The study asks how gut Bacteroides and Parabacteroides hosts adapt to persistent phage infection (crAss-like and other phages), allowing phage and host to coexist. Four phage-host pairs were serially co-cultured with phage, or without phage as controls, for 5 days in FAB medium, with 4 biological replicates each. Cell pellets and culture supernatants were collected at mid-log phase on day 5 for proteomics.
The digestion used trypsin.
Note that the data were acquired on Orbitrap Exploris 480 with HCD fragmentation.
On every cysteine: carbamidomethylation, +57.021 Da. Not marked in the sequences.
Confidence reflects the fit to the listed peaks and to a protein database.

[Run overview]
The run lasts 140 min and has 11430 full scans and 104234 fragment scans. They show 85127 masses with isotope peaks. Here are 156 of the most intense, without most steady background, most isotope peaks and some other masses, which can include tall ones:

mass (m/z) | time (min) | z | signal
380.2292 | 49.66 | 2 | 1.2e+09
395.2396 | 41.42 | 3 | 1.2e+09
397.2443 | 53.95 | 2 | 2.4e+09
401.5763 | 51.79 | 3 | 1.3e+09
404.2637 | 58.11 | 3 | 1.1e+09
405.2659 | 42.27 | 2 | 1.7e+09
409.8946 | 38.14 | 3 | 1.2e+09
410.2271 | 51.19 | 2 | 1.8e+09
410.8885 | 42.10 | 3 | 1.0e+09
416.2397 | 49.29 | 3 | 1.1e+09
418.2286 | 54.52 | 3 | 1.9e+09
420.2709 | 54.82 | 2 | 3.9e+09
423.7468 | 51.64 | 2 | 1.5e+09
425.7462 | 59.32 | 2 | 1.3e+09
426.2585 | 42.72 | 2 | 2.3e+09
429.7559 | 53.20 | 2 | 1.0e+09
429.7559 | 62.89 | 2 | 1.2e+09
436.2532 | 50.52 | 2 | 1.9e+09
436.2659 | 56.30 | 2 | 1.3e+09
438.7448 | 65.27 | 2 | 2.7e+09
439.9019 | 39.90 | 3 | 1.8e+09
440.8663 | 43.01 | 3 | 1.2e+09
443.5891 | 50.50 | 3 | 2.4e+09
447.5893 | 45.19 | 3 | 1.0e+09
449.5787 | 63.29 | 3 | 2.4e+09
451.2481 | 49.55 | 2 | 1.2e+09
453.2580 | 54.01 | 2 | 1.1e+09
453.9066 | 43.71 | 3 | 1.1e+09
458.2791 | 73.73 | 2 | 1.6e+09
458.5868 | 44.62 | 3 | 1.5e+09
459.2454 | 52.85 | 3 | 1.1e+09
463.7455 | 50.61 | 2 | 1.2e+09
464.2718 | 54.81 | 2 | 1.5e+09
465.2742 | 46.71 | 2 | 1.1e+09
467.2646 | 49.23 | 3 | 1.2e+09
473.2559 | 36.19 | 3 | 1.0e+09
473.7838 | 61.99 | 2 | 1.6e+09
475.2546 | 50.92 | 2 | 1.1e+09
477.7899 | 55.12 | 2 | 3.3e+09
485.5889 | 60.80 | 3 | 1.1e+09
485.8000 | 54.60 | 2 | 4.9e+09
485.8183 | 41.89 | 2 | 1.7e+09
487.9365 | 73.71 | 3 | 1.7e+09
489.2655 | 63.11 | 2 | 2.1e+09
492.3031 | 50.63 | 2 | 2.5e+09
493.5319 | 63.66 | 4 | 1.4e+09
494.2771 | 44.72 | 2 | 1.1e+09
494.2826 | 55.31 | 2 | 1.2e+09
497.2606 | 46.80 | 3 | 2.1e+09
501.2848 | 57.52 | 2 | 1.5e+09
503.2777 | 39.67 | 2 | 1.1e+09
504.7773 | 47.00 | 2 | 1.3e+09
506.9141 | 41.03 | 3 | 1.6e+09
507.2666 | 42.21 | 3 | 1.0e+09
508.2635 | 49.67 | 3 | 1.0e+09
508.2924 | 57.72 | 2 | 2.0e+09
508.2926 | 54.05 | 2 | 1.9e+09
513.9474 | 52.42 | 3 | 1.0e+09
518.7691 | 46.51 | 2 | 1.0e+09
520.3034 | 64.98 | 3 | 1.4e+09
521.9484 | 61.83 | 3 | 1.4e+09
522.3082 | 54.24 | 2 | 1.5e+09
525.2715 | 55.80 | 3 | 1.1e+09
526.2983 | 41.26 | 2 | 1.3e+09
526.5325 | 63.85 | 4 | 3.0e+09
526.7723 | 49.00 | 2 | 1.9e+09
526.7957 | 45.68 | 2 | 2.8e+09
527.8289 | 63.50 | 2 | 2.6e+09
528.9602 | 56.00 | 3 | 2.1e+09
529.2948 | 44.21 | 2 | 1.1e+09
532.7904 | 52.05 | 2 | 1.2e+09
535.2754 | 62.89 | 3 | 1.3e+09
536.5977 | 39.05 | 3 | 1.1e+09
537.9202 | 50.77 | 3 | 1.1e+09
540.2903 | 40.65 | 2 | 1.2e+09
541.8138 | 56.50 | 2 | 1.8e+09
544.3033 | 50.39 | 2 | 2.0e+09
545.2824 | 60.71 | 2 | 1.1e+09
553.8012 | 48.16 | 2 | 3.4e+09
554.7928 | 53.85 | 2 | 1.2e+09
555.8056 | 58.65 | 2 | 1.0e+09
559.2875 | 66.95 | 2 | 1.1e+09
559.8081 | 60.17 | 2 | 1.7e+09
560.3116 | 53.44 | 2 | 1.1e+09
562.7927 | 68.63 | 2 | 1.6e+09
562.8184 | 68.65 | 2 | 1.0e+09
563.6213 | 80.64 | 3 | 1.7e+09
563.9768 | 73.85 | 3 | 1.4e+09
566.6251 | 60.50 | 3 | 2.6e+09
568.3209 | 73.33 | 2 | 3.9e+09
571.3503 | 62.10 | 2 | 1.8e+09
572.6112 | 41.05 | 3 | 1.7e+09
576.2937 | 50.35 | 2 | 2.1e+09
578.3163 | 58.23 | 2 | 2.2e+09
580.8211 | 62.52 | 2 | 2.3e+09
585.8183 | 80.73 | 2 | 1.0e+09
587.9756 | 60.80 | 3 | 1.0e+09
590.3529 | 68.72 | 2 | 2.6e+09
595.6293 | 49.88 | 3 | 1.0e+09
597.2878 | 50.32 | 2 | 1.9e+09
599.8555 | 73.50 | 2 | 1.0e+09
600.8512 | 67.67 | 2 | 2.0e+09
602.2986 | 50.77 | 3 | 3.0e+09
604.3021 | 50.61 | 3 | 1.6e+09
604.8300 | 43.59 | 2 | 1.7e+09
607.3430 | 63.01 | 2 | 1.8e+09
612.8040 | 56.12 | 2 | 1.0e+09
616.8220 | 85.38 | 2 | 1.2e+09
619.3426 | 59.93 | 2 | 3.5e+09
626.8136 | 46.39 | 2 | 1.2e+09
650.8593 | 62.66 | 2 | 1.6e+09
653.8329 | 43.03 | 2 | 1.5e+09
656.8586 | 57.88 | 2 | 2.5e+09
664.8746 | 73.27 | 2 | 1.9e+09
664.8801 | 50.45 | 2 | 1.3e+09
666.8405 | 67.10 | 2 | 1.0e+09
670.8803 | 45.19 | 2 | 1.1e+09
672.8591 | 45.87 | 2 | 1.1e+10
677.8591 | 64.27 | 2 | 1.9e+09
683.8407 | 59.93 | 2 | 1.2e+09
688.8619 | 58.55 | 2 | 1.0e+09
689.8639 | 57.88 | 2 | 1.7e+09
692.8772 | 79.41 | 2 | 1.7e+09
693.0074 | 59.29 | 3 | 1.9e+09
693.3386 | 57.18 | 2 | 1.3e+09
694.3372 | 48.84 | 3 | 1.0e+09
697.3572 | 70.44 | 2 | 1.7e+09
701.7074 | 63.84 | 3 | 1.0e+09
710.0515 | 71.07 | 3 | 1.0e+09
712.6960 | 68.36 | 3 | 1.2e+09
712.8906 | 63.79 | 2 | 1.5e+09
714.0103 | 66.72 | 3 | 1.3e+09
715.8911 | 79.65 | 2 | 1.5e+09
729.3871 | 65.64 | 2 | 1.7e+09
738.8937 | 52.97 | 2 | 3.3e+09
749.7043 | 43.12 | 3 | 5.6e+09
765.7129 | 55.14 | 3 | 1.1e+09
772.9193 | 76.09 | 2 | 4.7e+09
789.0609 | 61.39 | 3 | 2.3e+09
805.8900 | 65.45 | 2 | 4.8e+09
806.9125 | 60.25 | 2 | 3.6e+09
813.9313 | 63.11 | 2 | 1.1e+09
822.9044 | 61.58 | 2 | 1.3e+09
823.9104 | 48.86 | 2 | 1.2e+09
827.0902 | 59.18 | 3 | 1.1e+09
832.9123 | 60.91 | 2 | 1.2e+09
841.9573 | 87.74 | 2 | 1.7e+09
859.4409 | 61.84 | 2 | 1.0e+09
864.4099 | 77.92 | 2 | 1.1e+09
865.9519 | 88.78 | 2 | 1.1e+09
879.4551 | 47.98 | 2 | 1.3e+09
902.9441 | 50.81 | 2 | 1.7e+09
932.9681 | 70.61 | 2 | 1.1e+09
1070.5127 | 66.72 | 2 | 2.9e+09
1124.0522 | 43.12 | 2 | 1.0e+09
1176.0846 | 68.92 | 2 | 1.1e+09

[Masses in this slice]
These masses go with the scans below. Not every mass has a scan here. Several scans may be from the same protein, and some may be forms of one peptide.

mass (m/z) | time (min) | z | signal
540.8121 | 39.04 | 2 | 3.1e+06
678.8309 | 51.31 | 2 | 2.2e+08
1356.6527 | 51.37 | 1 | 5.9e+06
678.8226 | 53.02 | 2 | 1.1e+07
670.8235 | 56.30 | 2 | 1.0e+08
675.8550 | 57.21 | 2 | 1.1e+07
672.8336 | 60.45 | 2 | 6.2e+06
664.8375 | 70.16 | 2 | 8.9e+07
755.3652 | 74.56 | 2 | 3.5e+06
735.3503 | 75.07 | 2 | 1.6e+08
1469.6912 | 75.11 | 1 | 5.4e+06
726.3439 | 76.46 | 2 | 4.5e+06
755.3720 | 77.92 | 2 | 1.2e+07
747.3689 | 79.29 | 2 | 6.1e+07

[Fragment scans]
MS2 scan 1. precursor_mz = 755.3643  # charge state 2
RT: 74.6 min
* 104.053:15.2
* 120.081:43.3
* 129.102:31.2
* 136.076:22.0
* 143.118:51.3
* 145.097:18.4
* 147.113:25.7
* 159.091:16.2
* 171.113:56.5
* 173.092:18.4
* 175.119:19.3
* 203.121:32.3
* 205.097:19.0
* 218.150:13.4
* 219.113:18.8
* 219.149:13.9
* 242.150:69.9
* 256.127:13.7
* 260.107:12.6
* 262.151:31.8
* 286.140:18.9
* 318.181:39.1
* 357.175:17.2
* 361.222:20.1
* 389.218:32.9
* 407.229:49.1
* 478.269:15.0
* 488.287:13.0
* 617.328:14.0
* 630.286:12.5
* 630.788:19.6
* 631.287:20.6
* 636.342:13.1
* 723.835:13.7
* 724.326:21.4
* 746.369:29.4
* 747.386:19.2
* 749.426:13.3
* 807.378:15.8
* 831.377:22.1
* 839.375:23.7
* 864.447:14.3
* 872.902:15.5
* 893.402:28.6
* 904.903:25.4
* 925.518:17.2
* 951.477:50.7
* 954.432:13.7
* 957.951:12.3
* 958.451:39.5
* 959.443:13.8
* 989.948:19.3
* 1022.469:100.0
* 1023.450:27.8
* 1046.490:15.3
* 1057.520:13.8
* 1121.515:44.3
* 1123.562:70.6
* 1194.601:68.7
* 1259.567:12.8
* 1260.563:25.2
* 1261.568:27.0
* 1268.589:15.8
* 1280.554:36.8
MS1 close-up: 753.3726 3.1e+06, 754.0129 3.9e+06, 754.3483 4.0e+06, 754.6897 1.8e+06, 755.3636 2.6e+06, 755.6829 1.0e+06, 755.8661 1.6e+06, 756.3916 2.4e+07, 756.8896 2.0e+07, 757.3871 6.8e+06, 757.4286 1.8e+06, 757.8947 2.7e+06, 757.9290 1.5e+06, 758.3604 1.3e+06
Best candidate: GIAFVEM(ox)EDAAAAAK - 99%
Annotation: 147.113 = y1, 218.150 = y2, 746.369 = y8, 1121.515 = y11, 1268.589 = y12, 171.113 = b2, 242.150 = b3, 389.218 = b4, 488.287 = b5, 617.328 = b6, 893.402 = b8, 129.102 = y1-18, 958.451 = y10-64, 1057.520 = y11-64, 143.118 = a2, 361.222 = a4, 318.181 = internal AFV, 104.053 = imm M, 120.081 = imm F

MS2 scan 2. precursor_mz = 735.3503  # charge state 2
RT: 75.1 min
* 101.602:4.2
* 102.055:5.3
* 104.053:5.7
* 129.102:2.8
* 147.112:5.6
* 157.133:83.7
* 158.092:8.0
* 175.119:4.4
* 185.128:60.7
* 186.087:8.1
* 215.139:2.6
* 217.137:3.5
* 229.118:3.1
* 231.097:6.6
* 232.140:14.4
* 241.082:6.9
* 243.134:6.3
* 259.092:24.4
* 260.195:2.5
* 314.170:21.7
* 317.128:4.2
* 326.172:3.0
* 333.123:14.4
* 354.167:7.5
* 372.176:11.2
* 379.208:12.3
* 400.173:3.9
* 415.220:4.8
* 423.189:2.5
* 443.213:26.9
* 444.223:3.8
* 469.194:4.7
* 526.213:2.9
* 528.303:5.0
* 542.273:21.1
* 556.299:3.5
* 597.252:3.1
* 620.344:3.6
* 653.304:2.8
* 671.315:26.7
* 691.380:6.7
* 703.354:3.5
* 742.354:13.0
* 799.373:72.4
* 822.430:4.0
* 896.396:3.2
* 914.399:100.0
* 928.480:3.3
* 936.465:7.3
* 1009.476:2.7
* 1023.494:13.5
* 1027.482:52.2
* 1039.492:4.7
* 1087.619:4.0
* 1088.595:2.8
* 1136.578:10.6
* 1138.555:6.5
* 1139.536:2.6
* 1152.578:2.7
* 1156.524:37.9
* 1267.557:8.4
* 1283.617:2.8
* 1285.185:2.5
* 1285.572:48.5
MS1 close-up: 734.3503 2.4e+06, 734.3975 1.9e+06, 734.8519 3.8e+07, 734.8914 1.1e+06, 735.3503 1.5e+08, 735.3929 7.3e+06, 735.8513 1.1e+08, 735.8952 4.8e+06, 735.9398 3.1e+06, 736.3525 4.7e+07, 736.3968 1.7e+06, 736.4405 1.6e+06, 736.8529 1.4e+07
Best candidate: AIEELDGAEYFGR - 99%
Annotation: 175.119 = y1, 232.140 = y2, 379.208 = y3, 542.273 = y4, 742.354 = y6, 914.399 = y8, 1027.482 = y9, 1156.524 = y10, 1285.572 = y11, 185.128 = b2, 314.170 = b3, 443.213 = b4, 556.299 = b5, 158.092 = y1-17, 896.396 = y8-18, 1009.476 = y9-18, 1267.557 = y11-18, 157.133 = a2, 415.220 = a4, 528.303 = a5, 215.139 = internal IE-28, 229.118 = internal LD, 231.097 = internal EE-28, 241.082 = internal EE-18, 243.134 = internal IE, 259.092 = internal EE, 354.167 = internal IEE-18, 372.176 = internal IEE, 102.055 = imm E
Likely also present: NAM(ox)LSNMACSLIK, 2+, precursor 734.85. Ions: 147.112 = y1, 186.087 = b2, 260.195 = y2, 333.123 = b3, 620.344 = y5, 691.380 = y6, 936.465 = y8, 1023.494 = y9, 1136.578 = y10, 1283.617 = y11

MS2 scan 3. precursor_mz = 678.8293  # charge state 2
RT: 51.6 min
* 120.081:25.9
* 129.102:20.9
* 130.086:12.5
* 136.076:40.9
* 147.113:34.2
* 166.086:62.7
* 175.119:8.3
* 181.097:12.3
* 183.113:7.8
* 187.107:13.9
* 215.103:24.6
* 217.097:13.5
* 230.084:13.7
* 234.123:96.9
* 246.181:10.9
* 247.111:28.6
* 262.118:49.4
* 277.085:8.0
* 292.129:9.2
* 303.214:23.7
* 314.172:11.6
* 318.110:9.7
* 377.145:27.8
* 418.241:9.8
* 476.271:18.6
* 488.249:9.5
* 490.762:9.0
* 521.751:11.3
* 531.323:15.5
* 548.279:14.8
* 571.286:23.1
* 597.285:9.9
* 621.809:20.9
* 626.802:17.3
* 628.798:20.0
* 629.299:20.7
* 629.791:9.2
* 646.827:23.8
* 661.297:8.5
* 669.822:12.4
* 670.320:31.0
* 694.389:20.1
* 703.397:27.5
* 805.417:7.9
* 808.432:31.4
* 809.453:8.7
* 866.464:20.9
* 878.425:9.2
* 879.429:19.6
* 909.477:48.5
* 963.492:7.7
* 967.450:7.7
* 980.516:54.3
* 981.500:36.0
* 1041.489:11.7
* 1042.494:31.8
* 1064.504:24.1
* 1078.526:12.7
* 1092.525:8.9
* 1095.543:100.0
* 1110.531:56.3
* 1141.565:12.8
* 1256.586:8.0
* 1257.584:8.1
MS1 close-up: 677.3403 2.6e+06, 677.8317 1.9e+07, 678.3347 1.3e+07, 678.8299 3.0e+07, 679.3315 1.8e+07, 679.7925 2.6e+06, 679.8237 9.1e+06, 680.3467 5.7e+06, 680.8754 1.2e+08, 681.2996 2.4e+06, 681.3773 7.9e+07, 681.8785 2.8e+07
Best candidate: VM(ox)EDYGAVTEVK - 90%
Annotation: 147.113 = y1, 246.181 = y2, 476.271 = y4, 703.397 = y7, 866.464 = y8, 1110.531 = y10, 247.111 = b2, 129.102 = y1-18, 130.086 = y1-17, 1092.525 = y10-18, 183.113 = b2-64, 646.827 = parent-64(2+), 669.822 = parent-18(2+), 292.129 = internal YGA, 136.076 = imm Y
Likely also present: NFDATNYIDRK, 2+, precursor 678.83. Ions: 262.118 = b2, 303.214 = y2, 377.145 = b3, 418.241 = y3, 531.323 = y4, 694.389 = y5, 808.432 = y6, 909.477 = y7, 980.516 = y8, 1095.543 = y9

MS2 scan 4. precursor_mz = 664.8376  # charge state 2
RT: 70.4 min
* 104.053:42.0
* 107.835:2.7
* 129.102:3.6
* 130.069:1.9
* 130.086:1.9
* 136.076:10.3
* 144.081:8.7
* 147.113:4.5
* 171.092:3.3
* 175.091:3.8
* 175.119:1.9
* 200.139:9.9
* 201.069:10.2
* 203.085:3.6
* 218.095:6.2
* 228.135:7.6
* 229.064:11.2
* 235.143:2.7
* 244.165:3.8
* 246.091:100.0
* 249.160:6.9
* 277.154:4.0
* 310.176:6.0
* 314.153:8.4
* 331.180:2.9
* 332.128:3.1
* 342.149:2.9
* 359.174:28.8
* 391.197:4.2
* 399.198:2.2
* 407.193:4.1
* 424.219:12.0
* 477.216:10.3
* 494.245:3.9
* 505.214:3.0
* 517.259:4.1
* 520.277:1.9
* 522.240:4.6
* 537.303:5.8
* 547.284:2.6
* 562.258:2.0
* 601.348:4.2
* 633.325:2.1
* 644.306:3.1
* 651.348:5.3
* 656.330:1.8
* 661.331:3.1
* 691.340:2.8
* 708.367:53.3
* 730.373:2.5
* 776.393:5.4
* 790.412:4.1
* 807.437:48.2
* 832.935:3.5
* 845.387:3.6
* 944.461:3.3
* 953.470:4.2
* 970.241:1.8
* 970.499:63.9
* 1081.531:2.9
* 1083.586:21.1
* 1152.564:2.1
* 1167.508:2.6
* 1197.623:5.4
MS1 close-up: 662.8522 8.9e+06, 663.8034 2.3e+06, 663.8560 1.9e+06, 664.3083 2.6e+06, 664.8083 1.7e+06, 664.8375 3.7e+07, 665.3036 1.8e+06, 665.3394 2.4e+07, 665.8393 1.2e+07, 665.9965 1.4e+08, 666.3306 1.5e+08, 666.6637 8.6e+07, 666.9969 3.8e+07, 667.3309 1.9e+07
Best candidate: MNIYVGNLNYK - 75%; else MNLYVGNLNYK - 25%
Annotation for the first candidate: 147.113 = y1, 310.176 = y2, 424.219 = y3, 537.303 = y4, 651.348 = y5, 708.367 = y6, 807.437 = y7, 970.499 = y8, 1083.586 = y9, 1197.623 = y10, 246.091 = b2, 359.174 = b3, 522.240 = b4, 129.102 = y1-18, 130.086 = y1-17, 407.193 = y3-17, 520.277 = y4-17, 691.340 = y6-17, 790.412 = y7-17, 953.470 = y8-17, 229.064 = b2-17, 342.149 = b3-17, 505.214 = b4-17, 218.095 = a2, 331.180 = a3, 494.245 = a4, 200.139 = internal NI-28, 228.135 = internal NI, 249.160 = internal IY-28, 277.154 = internal IY, 391.197 = internal NIY, 399.198 = internal GNLN, 104.053 = imm M, 136.076 = imm Y

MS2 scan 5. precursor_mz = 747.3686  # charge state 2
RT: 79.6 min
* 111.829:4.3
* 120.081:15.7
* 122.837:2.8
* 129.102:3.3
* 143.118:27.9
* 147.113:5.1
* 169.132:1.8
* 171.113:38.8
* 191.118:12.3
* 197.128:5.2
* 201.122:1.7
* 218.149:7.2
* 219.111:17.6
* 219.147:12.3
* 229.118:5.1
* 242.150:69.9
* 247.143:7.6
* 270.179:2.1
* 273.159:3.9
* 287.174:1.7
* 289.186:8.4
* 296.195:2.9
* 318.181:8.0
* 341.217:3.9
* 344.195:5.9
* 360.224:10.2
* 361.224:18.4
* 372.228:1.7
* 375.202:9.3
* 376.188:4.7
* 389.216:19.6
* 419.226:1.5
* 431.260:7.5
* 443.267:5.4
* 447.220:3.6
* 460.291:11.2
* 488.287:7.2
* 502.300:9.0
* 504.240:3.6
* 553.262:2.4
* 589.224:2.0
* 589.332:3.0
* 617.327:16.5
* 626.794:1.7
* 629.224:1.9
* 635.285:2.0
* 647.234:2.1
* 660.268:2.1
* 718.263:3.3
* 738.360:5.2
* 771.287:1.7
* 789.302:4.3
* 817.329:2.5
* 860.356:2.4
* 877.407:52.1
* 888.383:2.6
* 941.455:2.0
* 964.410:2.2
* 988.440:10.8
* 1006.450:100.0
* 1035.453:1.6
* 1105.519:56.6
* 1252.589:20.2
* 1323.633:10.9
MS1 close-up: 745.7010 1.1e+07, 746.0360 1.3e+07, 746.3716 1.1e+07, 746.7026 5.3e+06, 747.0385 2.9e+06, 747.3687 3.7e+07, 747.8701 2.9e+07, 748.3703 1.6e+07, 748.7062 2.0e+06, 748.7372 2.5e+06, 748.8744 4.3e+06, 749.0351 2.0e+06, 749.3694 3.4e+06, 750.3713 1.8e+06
Against scan 1, this peptide measures about 15.99 Da lighter. Recurring here: that scan's b2, b3, b4, b5, b6, y1 and y2. Shifted by that mass: scan 1's b8 to 877.407, y11 to 1105.519, y12 to 1252.589.
Best candidate: GIAFVEMEDAAAAAK - 99%
Annotation: 147.113 = y1, 218.149 = y2, 289.186 = y3, 360.224 = y4, 431.260 = y5, 502.300 = y6, 1006.450 = y10, 1105.519 = y11, 553.262 = y11(2+), 1252.589 = y12, 626.794 = y12(2+), 1323.633 = y13, 171.113 = b2, 242.150 = b3, 389.216 = b4, 488.287 = b5, 617.327 = b6, 877.407 = b8, 129.102 = y1-18, 201.122 = y2-17, 988.440 = y10-18, 143.118 = a2, 361.224 = a4, 460.291 = a5, 589.332 = a6, 738.360 = parent-18(2+), 191.118 = internal AF-28, 219.111 = internal AF, 219.147 = internal FV-28, 229.118 = internal VE, 247.143 = internal FV, 318.181 = internal AFV, 376.188 = internal FVE, 447.220 = internal AFVE, 120.081 = imm F

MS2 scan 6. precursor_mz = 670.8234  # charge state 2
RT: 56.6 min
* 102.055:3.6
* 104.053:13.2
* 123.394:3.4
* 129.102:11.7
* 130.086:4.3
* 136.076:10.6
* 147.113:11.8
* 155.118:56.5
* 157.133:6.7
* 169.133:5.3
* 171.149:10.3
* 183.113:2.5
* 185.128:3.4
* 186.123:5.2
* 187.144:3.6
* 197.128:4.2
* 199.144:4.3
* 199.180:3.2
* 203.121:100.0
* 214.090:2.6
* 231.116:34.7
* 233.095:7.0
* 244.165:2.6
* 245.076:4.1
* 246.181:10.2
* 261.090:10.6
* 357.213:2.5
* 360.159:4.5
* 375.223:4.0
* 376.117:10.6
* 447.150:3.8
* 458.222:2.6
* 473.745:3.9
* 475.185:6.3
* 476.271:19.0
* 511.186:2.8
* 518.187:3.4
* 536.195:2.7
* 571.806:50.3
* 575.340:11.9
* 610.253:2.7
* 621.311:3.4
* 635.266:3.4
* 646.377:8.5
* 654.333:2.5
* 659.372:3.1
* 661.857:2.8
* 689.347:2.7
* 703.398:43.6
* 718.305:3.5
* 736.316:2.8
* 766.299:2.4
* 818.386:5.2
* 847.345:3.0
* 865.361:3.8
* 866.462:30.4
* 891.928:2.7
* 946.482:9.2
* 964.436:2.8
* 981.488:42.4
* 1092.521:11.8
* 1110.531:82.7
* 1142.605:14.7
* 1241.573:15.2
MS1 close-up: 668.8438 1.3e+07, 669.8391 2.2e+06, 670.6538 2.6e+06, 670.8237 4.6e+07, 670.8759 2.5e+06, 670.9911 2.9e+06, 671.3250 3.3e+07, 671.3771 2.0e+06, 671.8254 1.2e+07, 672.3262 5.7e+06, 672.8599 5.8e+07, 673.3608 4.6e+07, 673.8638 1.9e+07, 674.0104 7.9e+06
Relative to scan 3, the neutral mass is about 16.01 Da lighter. The peaks in common include scan 3's y1, y2, y4, y7, y8 and y10.
Best candidate: VMEDYGAVTEVK - 99%
Annotation: 147.113 = y1, 246.181 = y2, 375.223 = y3, 476.271 = y4, 575.340 = y5, 646.377 = y6, 703.398 = y7, 866.462 = y8, 981.488 = y9, 1110.531 = y10, 1241.573 = y11, 231.116 = b2, 360.159 = b3, 475.185 = b4, 129.102 = y1-18, 130.086 = y1-17, 357.213 = y3-18, 1092.521 = y10-18, 203.121 = a2, 233.095 = internal ME-28, 245.076 = internal ED, 261.090 = internal ME, 376.117 = internal MED, 102.055 = imm E, 104.053 = imm M, 136.076 = imm Y

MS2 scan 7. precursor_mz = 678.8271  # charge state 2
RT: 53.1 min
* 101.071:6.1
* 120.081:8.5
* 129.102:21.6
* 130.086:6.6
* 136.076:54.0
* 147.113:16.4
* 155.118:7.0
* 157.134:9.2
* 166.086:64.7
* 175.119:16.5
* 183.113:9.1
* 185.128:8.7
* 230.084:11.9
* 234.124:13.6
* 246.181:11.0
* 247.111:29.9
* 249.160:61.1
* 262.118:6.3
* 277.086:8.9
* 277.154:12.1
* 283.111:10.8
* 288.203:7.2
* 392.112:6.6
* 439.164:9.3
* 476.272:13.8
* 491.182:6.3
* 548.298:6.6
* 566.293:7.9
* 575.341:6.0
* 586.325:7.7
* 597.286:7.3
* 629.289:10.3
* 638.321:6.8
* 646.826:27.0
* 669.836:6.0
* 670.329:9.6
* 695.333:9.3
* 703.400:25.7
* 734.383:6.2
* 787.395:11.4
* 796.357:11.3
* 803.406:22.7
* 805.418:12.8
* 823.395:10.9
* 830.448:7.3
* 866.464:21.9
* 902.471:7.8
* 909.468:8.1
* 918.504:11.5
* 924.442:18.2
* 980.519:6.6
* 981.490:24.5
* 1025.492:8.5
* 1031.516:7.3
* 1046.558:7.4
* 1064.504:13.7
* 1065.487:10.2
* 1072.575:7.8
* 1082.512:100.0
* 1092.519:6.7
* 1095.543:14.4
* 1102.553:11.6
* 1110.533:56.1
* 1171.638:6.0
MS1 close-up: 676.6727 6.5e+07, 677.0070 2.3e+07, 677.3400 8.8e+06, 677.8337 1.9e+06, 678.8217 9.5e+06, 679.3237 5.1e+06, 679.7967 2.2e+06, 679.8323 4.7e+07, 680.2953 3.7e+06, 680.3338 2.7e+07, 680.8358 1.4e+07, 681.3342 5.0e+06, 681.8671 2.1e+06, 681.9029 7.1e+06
Same precursor as scan 3. The peaks in common include scan 3's b2, y1, y2, y4, y7, y8 and y10.
Best candidate: VM(ox)EDYGAVTEVK - 90%
Annotation: 147.113 = y1, 246.181 = y2, 476.272 = y4, 575.341 = y5, 703.400 = y7, 866.464 = y8, 981.490 = y9, 1110.533 = y10, 629.289 = y11(2+), 247.111 = b2, 491.182 = b4, 129.102 = y1-18, 130.086 = y1-17, 1092.519 = y10-18, 597.286 = y11-64(2+), 183.113 = b2-64, 646.826 = parent-64(2+), 392.112 = internal M(ox)ED, 136.076 = imm Y

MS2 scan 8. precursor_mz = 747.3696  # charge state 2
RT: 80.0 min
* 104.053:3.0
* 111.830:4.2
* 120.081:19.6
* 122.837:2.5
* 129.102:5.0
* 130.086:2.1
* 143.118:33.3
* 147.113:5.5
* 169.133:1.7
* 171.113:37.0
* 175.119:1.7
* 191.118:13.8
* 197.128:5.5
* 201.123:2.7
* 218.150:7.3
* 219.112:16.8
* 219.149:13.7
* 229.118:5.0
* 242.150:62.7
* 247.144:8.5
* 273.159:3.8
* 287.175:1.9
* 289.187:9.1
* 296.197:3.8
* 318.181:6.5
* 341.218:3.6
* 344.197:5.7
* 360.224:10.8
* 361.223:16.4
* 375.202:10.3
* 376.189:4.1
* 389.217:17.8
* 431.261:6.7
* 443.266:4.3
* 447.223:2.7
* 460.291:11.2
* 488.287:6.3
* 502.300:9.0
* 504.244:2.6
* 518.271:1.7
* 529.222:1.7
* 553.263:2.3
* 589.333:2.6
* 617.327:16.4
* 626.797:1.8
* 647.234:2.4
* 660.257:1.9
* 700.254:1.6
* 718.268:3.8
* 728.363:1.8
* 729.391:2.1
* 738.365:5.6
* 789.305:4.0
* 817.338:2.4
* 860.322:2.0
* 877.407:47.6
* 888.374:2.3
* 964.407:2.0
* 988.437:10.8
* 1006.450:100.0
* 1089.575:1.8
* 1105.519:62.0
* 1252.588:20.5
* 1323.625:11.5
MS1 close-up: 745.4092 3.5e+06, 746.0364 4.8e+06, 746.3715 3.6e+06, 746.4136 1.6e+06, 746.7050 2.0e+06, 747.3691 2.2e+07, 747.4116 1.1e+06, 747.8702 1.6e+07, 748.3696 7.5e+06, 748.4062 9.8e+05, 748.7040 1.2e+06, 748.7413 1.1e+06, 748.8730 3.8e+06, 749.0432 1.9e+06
The same precursor as scan 5 and at about the same time. Shared peaks include that scan's y5, y6, y10, y11, y11(2+), y12, y12(2+) and y13.
Best candidate: GIAFVEMEDAAAAAK - 99%
Annotation: 147.113 = y1, 218.150 = y2, 289.187 = y3, 360.224 = y4, 431.261 = y5, 502.300 = y6, 1006.450 = y10, 1105.519 = y11, 553.263 = y11(2+), 1252.588 = y12, 626.797 = y12(2+), 1323.625 = y13, 171.113 = b2, 242.150 = b3, 389.217 = b4, 488.287 = b5, 617.327 = b6, 877.407 = b8, 129.102 = y1-18, 130.086 = y1-17, 201.123 = y2-17, 728.363 = y8-18, 988.437 = y10-18, 143.118 = a2, 361.223 = a4, 460.291 = a5, 589.333 = a6, 738.365 = parent-18(2+), 191.118 = internal AF-28, 219.112 = internal AF, 219.149 = internal FV-28, 229.118 = internal VE, 247.144 = internal FV, 318.181 = internal AFV, 376.189 = internal FVE, 447.223 = internal AFVE, 104.053 = imm M, 120.081 = imm F

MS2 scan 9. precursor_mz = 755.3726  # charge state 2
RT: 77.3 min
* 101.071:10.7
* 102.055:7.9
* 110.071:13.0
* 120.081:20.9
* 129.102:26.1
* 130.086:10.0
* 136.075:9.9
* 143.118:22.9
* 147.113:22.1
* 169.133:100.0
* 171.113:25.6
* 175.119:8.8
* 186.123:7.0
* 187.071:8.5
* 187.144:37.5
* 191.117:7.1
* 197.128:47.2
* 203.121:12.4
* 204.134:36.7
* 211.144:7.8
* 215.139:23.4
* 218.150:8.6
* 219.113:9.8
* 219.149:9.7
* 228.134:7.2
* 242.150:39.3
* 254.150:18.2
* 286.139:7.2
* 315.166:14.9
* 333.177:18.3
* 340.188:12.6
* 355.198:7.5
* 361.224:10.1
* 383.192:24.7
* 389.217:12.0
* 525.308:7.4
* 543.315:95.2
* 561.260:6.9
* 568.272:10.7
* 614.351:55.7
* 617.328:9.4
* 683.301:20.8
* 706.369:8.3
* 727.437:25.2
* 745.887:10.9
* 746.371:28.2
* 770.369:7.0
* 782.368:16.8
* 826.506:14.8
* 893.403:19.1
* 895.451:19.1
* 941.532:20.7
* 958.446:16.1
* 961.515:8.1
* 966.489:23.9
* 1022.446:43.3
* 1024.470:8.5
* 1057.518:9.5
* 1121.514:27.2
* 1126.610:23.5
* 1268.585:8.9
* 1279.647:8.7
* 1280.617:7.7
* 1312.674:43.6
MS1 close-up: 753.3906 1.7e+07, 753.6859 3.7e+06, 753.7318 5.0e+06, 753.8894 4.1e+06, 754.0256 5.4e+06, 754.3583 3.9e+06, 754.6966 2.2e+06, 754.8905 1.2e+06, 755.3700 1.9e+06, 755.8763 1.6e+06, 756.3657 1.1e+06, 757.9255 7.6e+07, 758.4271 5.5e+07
Same precursor as scan 1, but 3 min later. The peaks in common include scan 1's b4, b6, b8, y1, y2, y8, y11 and y12.
Best candidate: GIAFVEM(ox)EDAAAAAK - 90%
Annotation: 147.113 = y1, 218.150 = y2, 746.371 = y8, 1022.446 = y10, 1121.514 = y11, 561.260 = y11(2+), 1268.585 = y12, 171.113 = b2, 242.150 = b3, 389.217 = b4, 617.328 = b6, 893.403 = b8, 129.102 = y1-18, 130.086 = y1-17, 958.446 = y10-64, 1057.518 = y11-64, 143.118 = a2, 361.224 = a4, 102.055 = imm E, 120.081 = imm F

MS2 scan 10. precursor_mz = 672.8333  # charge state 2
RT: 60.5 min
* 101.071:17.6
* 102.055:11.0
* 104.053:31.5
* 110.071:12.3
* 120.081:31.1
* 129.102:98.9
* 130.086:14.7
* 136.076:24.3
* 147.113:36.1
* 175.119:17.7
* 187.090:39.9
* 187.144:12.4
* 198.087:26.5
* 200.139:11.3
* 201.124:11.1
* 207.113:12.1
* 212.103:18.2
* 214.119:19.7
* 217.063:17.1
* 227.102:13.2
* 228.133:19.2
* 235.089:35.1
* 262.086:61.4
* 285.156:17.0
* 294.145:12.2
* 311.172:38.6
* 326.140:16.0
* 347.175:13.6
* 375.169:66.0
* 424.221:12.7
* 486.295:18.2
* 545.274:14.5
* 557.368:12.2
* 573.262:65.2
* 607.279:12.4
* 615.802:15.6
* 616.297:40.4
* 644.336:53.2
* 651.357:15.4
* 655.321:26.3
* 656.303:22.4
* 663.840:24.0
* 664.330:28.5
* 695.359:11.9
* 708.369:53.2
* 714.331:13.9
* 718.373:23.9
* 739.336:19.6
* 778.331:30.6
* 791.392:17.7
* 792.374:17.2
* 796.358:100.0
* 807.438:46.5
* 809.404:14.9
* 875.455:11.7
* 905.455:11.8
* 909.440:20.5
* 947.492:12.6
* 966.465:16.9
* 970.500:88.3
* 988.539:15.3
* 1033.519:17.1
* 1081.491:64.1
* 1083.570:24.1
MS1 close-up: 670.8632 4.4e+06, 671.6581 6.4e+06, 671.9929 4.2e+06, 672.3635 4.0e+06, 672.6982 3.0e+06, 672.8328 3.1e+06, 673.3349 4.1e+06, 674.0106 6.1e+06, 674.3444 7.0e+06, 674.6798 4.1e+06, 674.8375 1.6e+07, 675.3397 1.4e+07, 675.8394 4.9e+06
Best candidate: M(ox)NIYVGNLNYK - 75%; else M(ox)NLYVGNLNYK - 25%
Annotation for the first candidate: 147.113 = y1, 424.221 = y3, 708.369 = y6, 807.438 = y7, 970.500 = y8, 1083.570 = y9, 262.086 = b2, 375.169 = b3, 129.102 = y1-18, 130.086 = y1-17, 198.087 = b2-64, 311.172 = b3-64, 347.175 = a3, 664.330 = parent-17(2+), 285.156 = internal GNL, 104.053 = imm M, 136.076 = imm Y

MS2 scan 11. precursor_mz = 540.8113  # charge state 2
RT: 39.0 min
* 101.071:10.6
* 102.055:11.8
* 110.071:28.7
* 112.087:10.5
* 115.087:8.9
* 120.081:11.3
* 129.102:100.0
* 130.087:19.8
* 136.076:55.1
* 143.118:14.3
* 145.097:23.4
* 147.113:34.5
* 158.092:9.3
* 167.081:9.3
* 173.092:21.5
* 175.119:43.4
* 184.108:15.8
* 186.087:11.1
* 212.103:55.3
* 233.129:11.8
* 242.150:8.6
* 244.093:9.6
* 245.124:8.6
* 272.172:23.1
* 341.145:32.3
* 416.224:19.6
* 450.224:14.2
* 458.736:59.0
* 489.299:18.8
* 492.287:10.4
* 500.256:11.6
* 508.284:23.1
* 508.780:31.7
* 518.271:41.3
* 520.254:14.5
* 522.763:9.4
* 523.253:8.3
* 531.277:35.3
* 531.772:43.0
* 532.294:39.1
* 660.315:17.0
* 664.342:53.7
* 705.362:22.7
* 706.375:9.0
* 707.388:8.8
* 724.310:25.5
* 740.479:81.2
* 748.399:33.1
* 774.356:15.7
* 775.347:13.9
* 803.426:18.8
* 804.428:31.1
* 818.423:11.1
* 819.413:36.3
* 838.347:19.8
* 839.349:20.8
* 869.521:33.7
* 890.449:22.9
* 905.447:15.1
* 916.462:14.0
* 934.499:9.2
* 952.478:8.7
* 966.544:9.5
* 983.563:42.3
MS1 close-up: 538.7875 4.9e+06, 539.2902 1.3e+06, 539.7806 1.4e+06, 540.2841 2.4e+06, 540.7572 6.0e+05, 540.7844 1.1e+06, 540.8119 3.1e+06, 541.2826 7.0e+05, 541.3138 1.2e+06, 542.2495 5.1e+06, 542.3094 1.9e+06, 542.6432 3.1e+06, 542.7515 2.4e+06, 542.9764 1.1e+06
Best candidate: no reliable match

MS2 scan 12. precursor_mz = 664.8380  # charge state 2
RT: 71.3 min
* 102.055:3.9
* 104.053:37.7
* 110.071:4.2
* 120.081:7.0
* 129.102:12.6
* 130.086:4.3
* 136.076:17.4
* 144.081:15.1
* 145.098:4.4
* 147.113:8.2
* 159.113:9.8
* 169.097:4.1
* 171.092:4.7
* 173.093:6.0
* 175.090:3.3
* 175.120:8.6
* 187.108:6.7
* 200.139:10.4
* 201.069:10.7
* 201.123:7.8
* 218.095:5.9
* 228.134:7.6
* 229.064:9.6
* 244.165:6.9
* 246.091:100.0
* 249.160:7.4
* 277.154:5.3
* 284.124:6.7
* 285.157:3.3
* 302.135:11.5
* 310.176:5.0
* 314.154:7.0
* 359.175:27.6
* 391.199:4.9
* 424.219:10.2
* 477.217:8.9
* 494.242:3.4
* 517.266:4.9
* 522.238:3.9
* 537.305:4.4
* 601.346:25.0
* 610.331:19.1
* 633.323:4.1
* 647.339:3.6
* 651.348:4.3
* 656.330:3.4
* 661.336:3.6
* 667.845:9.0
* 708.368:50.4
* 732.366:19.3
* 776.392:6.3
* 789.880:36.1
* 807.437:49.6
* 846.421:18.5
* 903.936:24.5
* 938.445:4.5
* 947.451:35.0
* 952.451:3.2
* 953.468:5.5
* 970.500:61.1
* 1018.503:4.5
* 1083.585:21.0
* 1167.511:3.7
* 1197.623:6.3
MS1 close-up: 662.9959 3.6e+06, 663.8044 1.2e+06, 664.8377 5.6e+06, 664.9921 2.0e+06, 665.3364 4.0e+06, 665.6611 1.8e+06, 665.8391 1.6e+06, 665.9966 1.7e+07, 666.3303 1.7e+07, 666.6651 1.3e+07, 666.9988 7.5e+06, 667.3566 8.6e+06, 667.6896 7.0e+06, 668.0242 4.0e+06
Best candidate: MNIYVGNLNYK - 75%; else MNLYVGNLNYK - 25%
Annotation for the first candidate: 147.113 = y1, 310.176 = y2, 424.219 = y3, 537.305 = y4, 651.348 = y5, 708.368 = y6, 807.437 = y7, 970.500 = y8, 1083.585 = y9, 1197.623 = y10, 246.091 = b2, 359.175 = b3, 522.238 = b4, 129.102 = y1-18, 130.086 = y1-17, 953.468 = y8-17, 229.064 = b2-17, 218.095 = a2, 494.242 = a4, 656.330 = parent-17(2+), 200.139 = internal NI-28, 228.134 = internal NI, 249.160 = internal IY-28, 277.154 = internal IY, 285.157 = internal GNL, 391.199 = internal NIY, 104.053 = imm M, 136.076 = imm Y

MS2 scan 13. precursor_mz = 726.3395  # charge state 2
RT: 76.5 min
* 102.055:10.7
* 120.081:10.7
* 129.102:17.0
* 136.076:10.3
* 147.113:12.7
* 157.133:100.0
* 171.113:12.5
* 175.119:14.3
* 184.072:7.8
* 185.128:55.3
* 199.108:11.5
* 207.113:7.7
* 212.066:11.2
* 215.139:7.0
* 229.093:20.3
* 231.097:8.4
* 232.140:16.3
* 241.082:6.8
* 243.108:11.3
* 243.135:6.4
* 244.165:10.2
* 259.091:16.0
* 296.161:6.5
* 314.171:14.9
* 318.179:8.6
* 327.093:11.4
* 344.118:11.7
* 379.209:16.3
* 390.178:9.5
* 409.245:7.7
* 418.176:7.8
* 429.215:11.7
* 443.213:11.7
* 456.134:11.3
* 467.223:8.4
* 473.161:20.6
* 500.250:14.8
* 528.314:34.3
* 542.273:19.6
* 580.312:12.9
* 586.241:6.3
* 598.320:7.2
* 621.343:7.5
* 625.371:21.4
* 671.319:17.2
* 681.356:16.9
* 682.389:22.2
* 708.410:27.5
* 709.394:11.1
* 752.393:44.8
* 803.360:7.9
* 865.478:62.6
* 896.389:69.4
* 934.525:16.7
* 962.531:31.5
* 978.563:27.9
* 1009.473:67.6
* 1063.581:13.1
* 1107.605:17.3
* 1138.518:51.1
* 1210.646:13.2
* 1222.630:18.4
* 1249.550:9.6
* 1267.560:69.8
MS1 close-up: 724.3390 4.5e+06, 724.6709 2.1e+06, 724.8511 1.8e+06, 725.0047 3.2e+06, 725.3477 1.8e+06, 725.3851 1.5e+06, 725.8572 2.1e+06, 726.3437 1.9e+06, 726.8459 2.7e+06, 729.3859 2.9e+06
Against scan 2, the neutral mass is about 18.02 Da lighter. Recurring here: that scan's b2, b3, b4, y1, y2, y3 and y4. Shifted by that mass: that scan's y8 to 896.389, y9 to 1009.473, y10 to 1138.518, y11 to 1267.560.
Best candidate: AIEELD(-h2o)GAEYFGR - 80%; else AIEELDGAE(-h2o)YFGR - 5%
Annotation for the first candidate: 175.119 = y1, 232.140 = y2, 379.209 = y3, 542.273 = y4, 671.319 = y5, 896.389 = y8, 1009.473 = y9, 1138.518 = y10, 1267.560 = y11, 185.128 = b2, 314.171 = b3, 443.213 = b4, 1249.550 = y11-18, 296.161 = b3-18, 157.133 = a2, 215.139 = internal IE-28, 231.097 = internal EE-28, 241.082 = internal EE-18, 243.135 = internal IE, 259.091 = internal EE, 102.055 = imm E, 120.081 = imm F, 136.076 = imm Y

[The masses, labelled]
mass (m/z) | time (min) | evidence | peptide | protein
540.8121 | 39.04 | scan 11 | unlabelled | -
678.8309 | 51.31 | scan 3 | VM(ox)EDYGAVTEVK | RNA-binding protein (A0AAQ0LKS0)
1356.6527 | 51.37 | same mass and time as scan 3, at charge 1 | VM(ox)EDYGAVTEVK | RNA-binding protein (A0AAQ0LKS0)
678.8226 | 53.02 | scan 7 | VM(ox)EDYGAVTEVK | RNA-binding protein (A0AAQ0LKS0)
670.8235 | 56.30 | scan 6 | VMEDYGAVTEVK | RNA-binding protein (A0AAQ0LKS0)
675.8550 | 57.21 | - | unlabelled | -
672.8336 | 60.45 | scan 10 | M(ox)NIYVGNLNYK (I or L uncertain) | RNA-binding protein (A0AAQ0LKS0)
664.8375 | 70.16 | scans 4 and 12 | MNIYVGNLNYK (I or L uncertain) | RNA-binding protein (A0AAQ0LKS0)
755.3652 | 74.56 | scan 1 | GIAFVEM(ox)EDAAAAAK | RNA-binding protein (A0AAQ0LKS0)
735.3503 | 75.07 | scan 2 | AIEELDGAEYFGR | RNA-binding protein (A0AAQ0LKS0)
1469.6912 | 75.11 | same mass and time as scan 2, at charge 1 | AIEELDGAEYFGR | RNA-binding protein (A0AAQ0LKS0)
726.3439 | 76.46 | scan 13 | AIEELD(-h2o)GAEYFGR (site uncertain) | RNA-binding protein (A0AAQ0LKS0)
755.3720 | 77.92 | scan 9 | GIAFVEM(ox)EDAAAAAK | RNA-binding protein (A0AAQ0LKS0)
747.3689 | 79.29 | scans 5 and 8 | GIAFVEMEDAAAAAK | RNA-binding protein (A0AAQ0LKS0)

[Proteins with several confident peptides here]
- Scans 1, 2, 3, 4, 5, 6, 7, 8, 9, 10, 12 and 13: 4 peptides of RNA-binding protein (DWX27_21715, A0AAQ0LKS0, Bacteroides intestinalis). These scans cover residues 1-11, 20-31 and 43-70 of its 82 residues.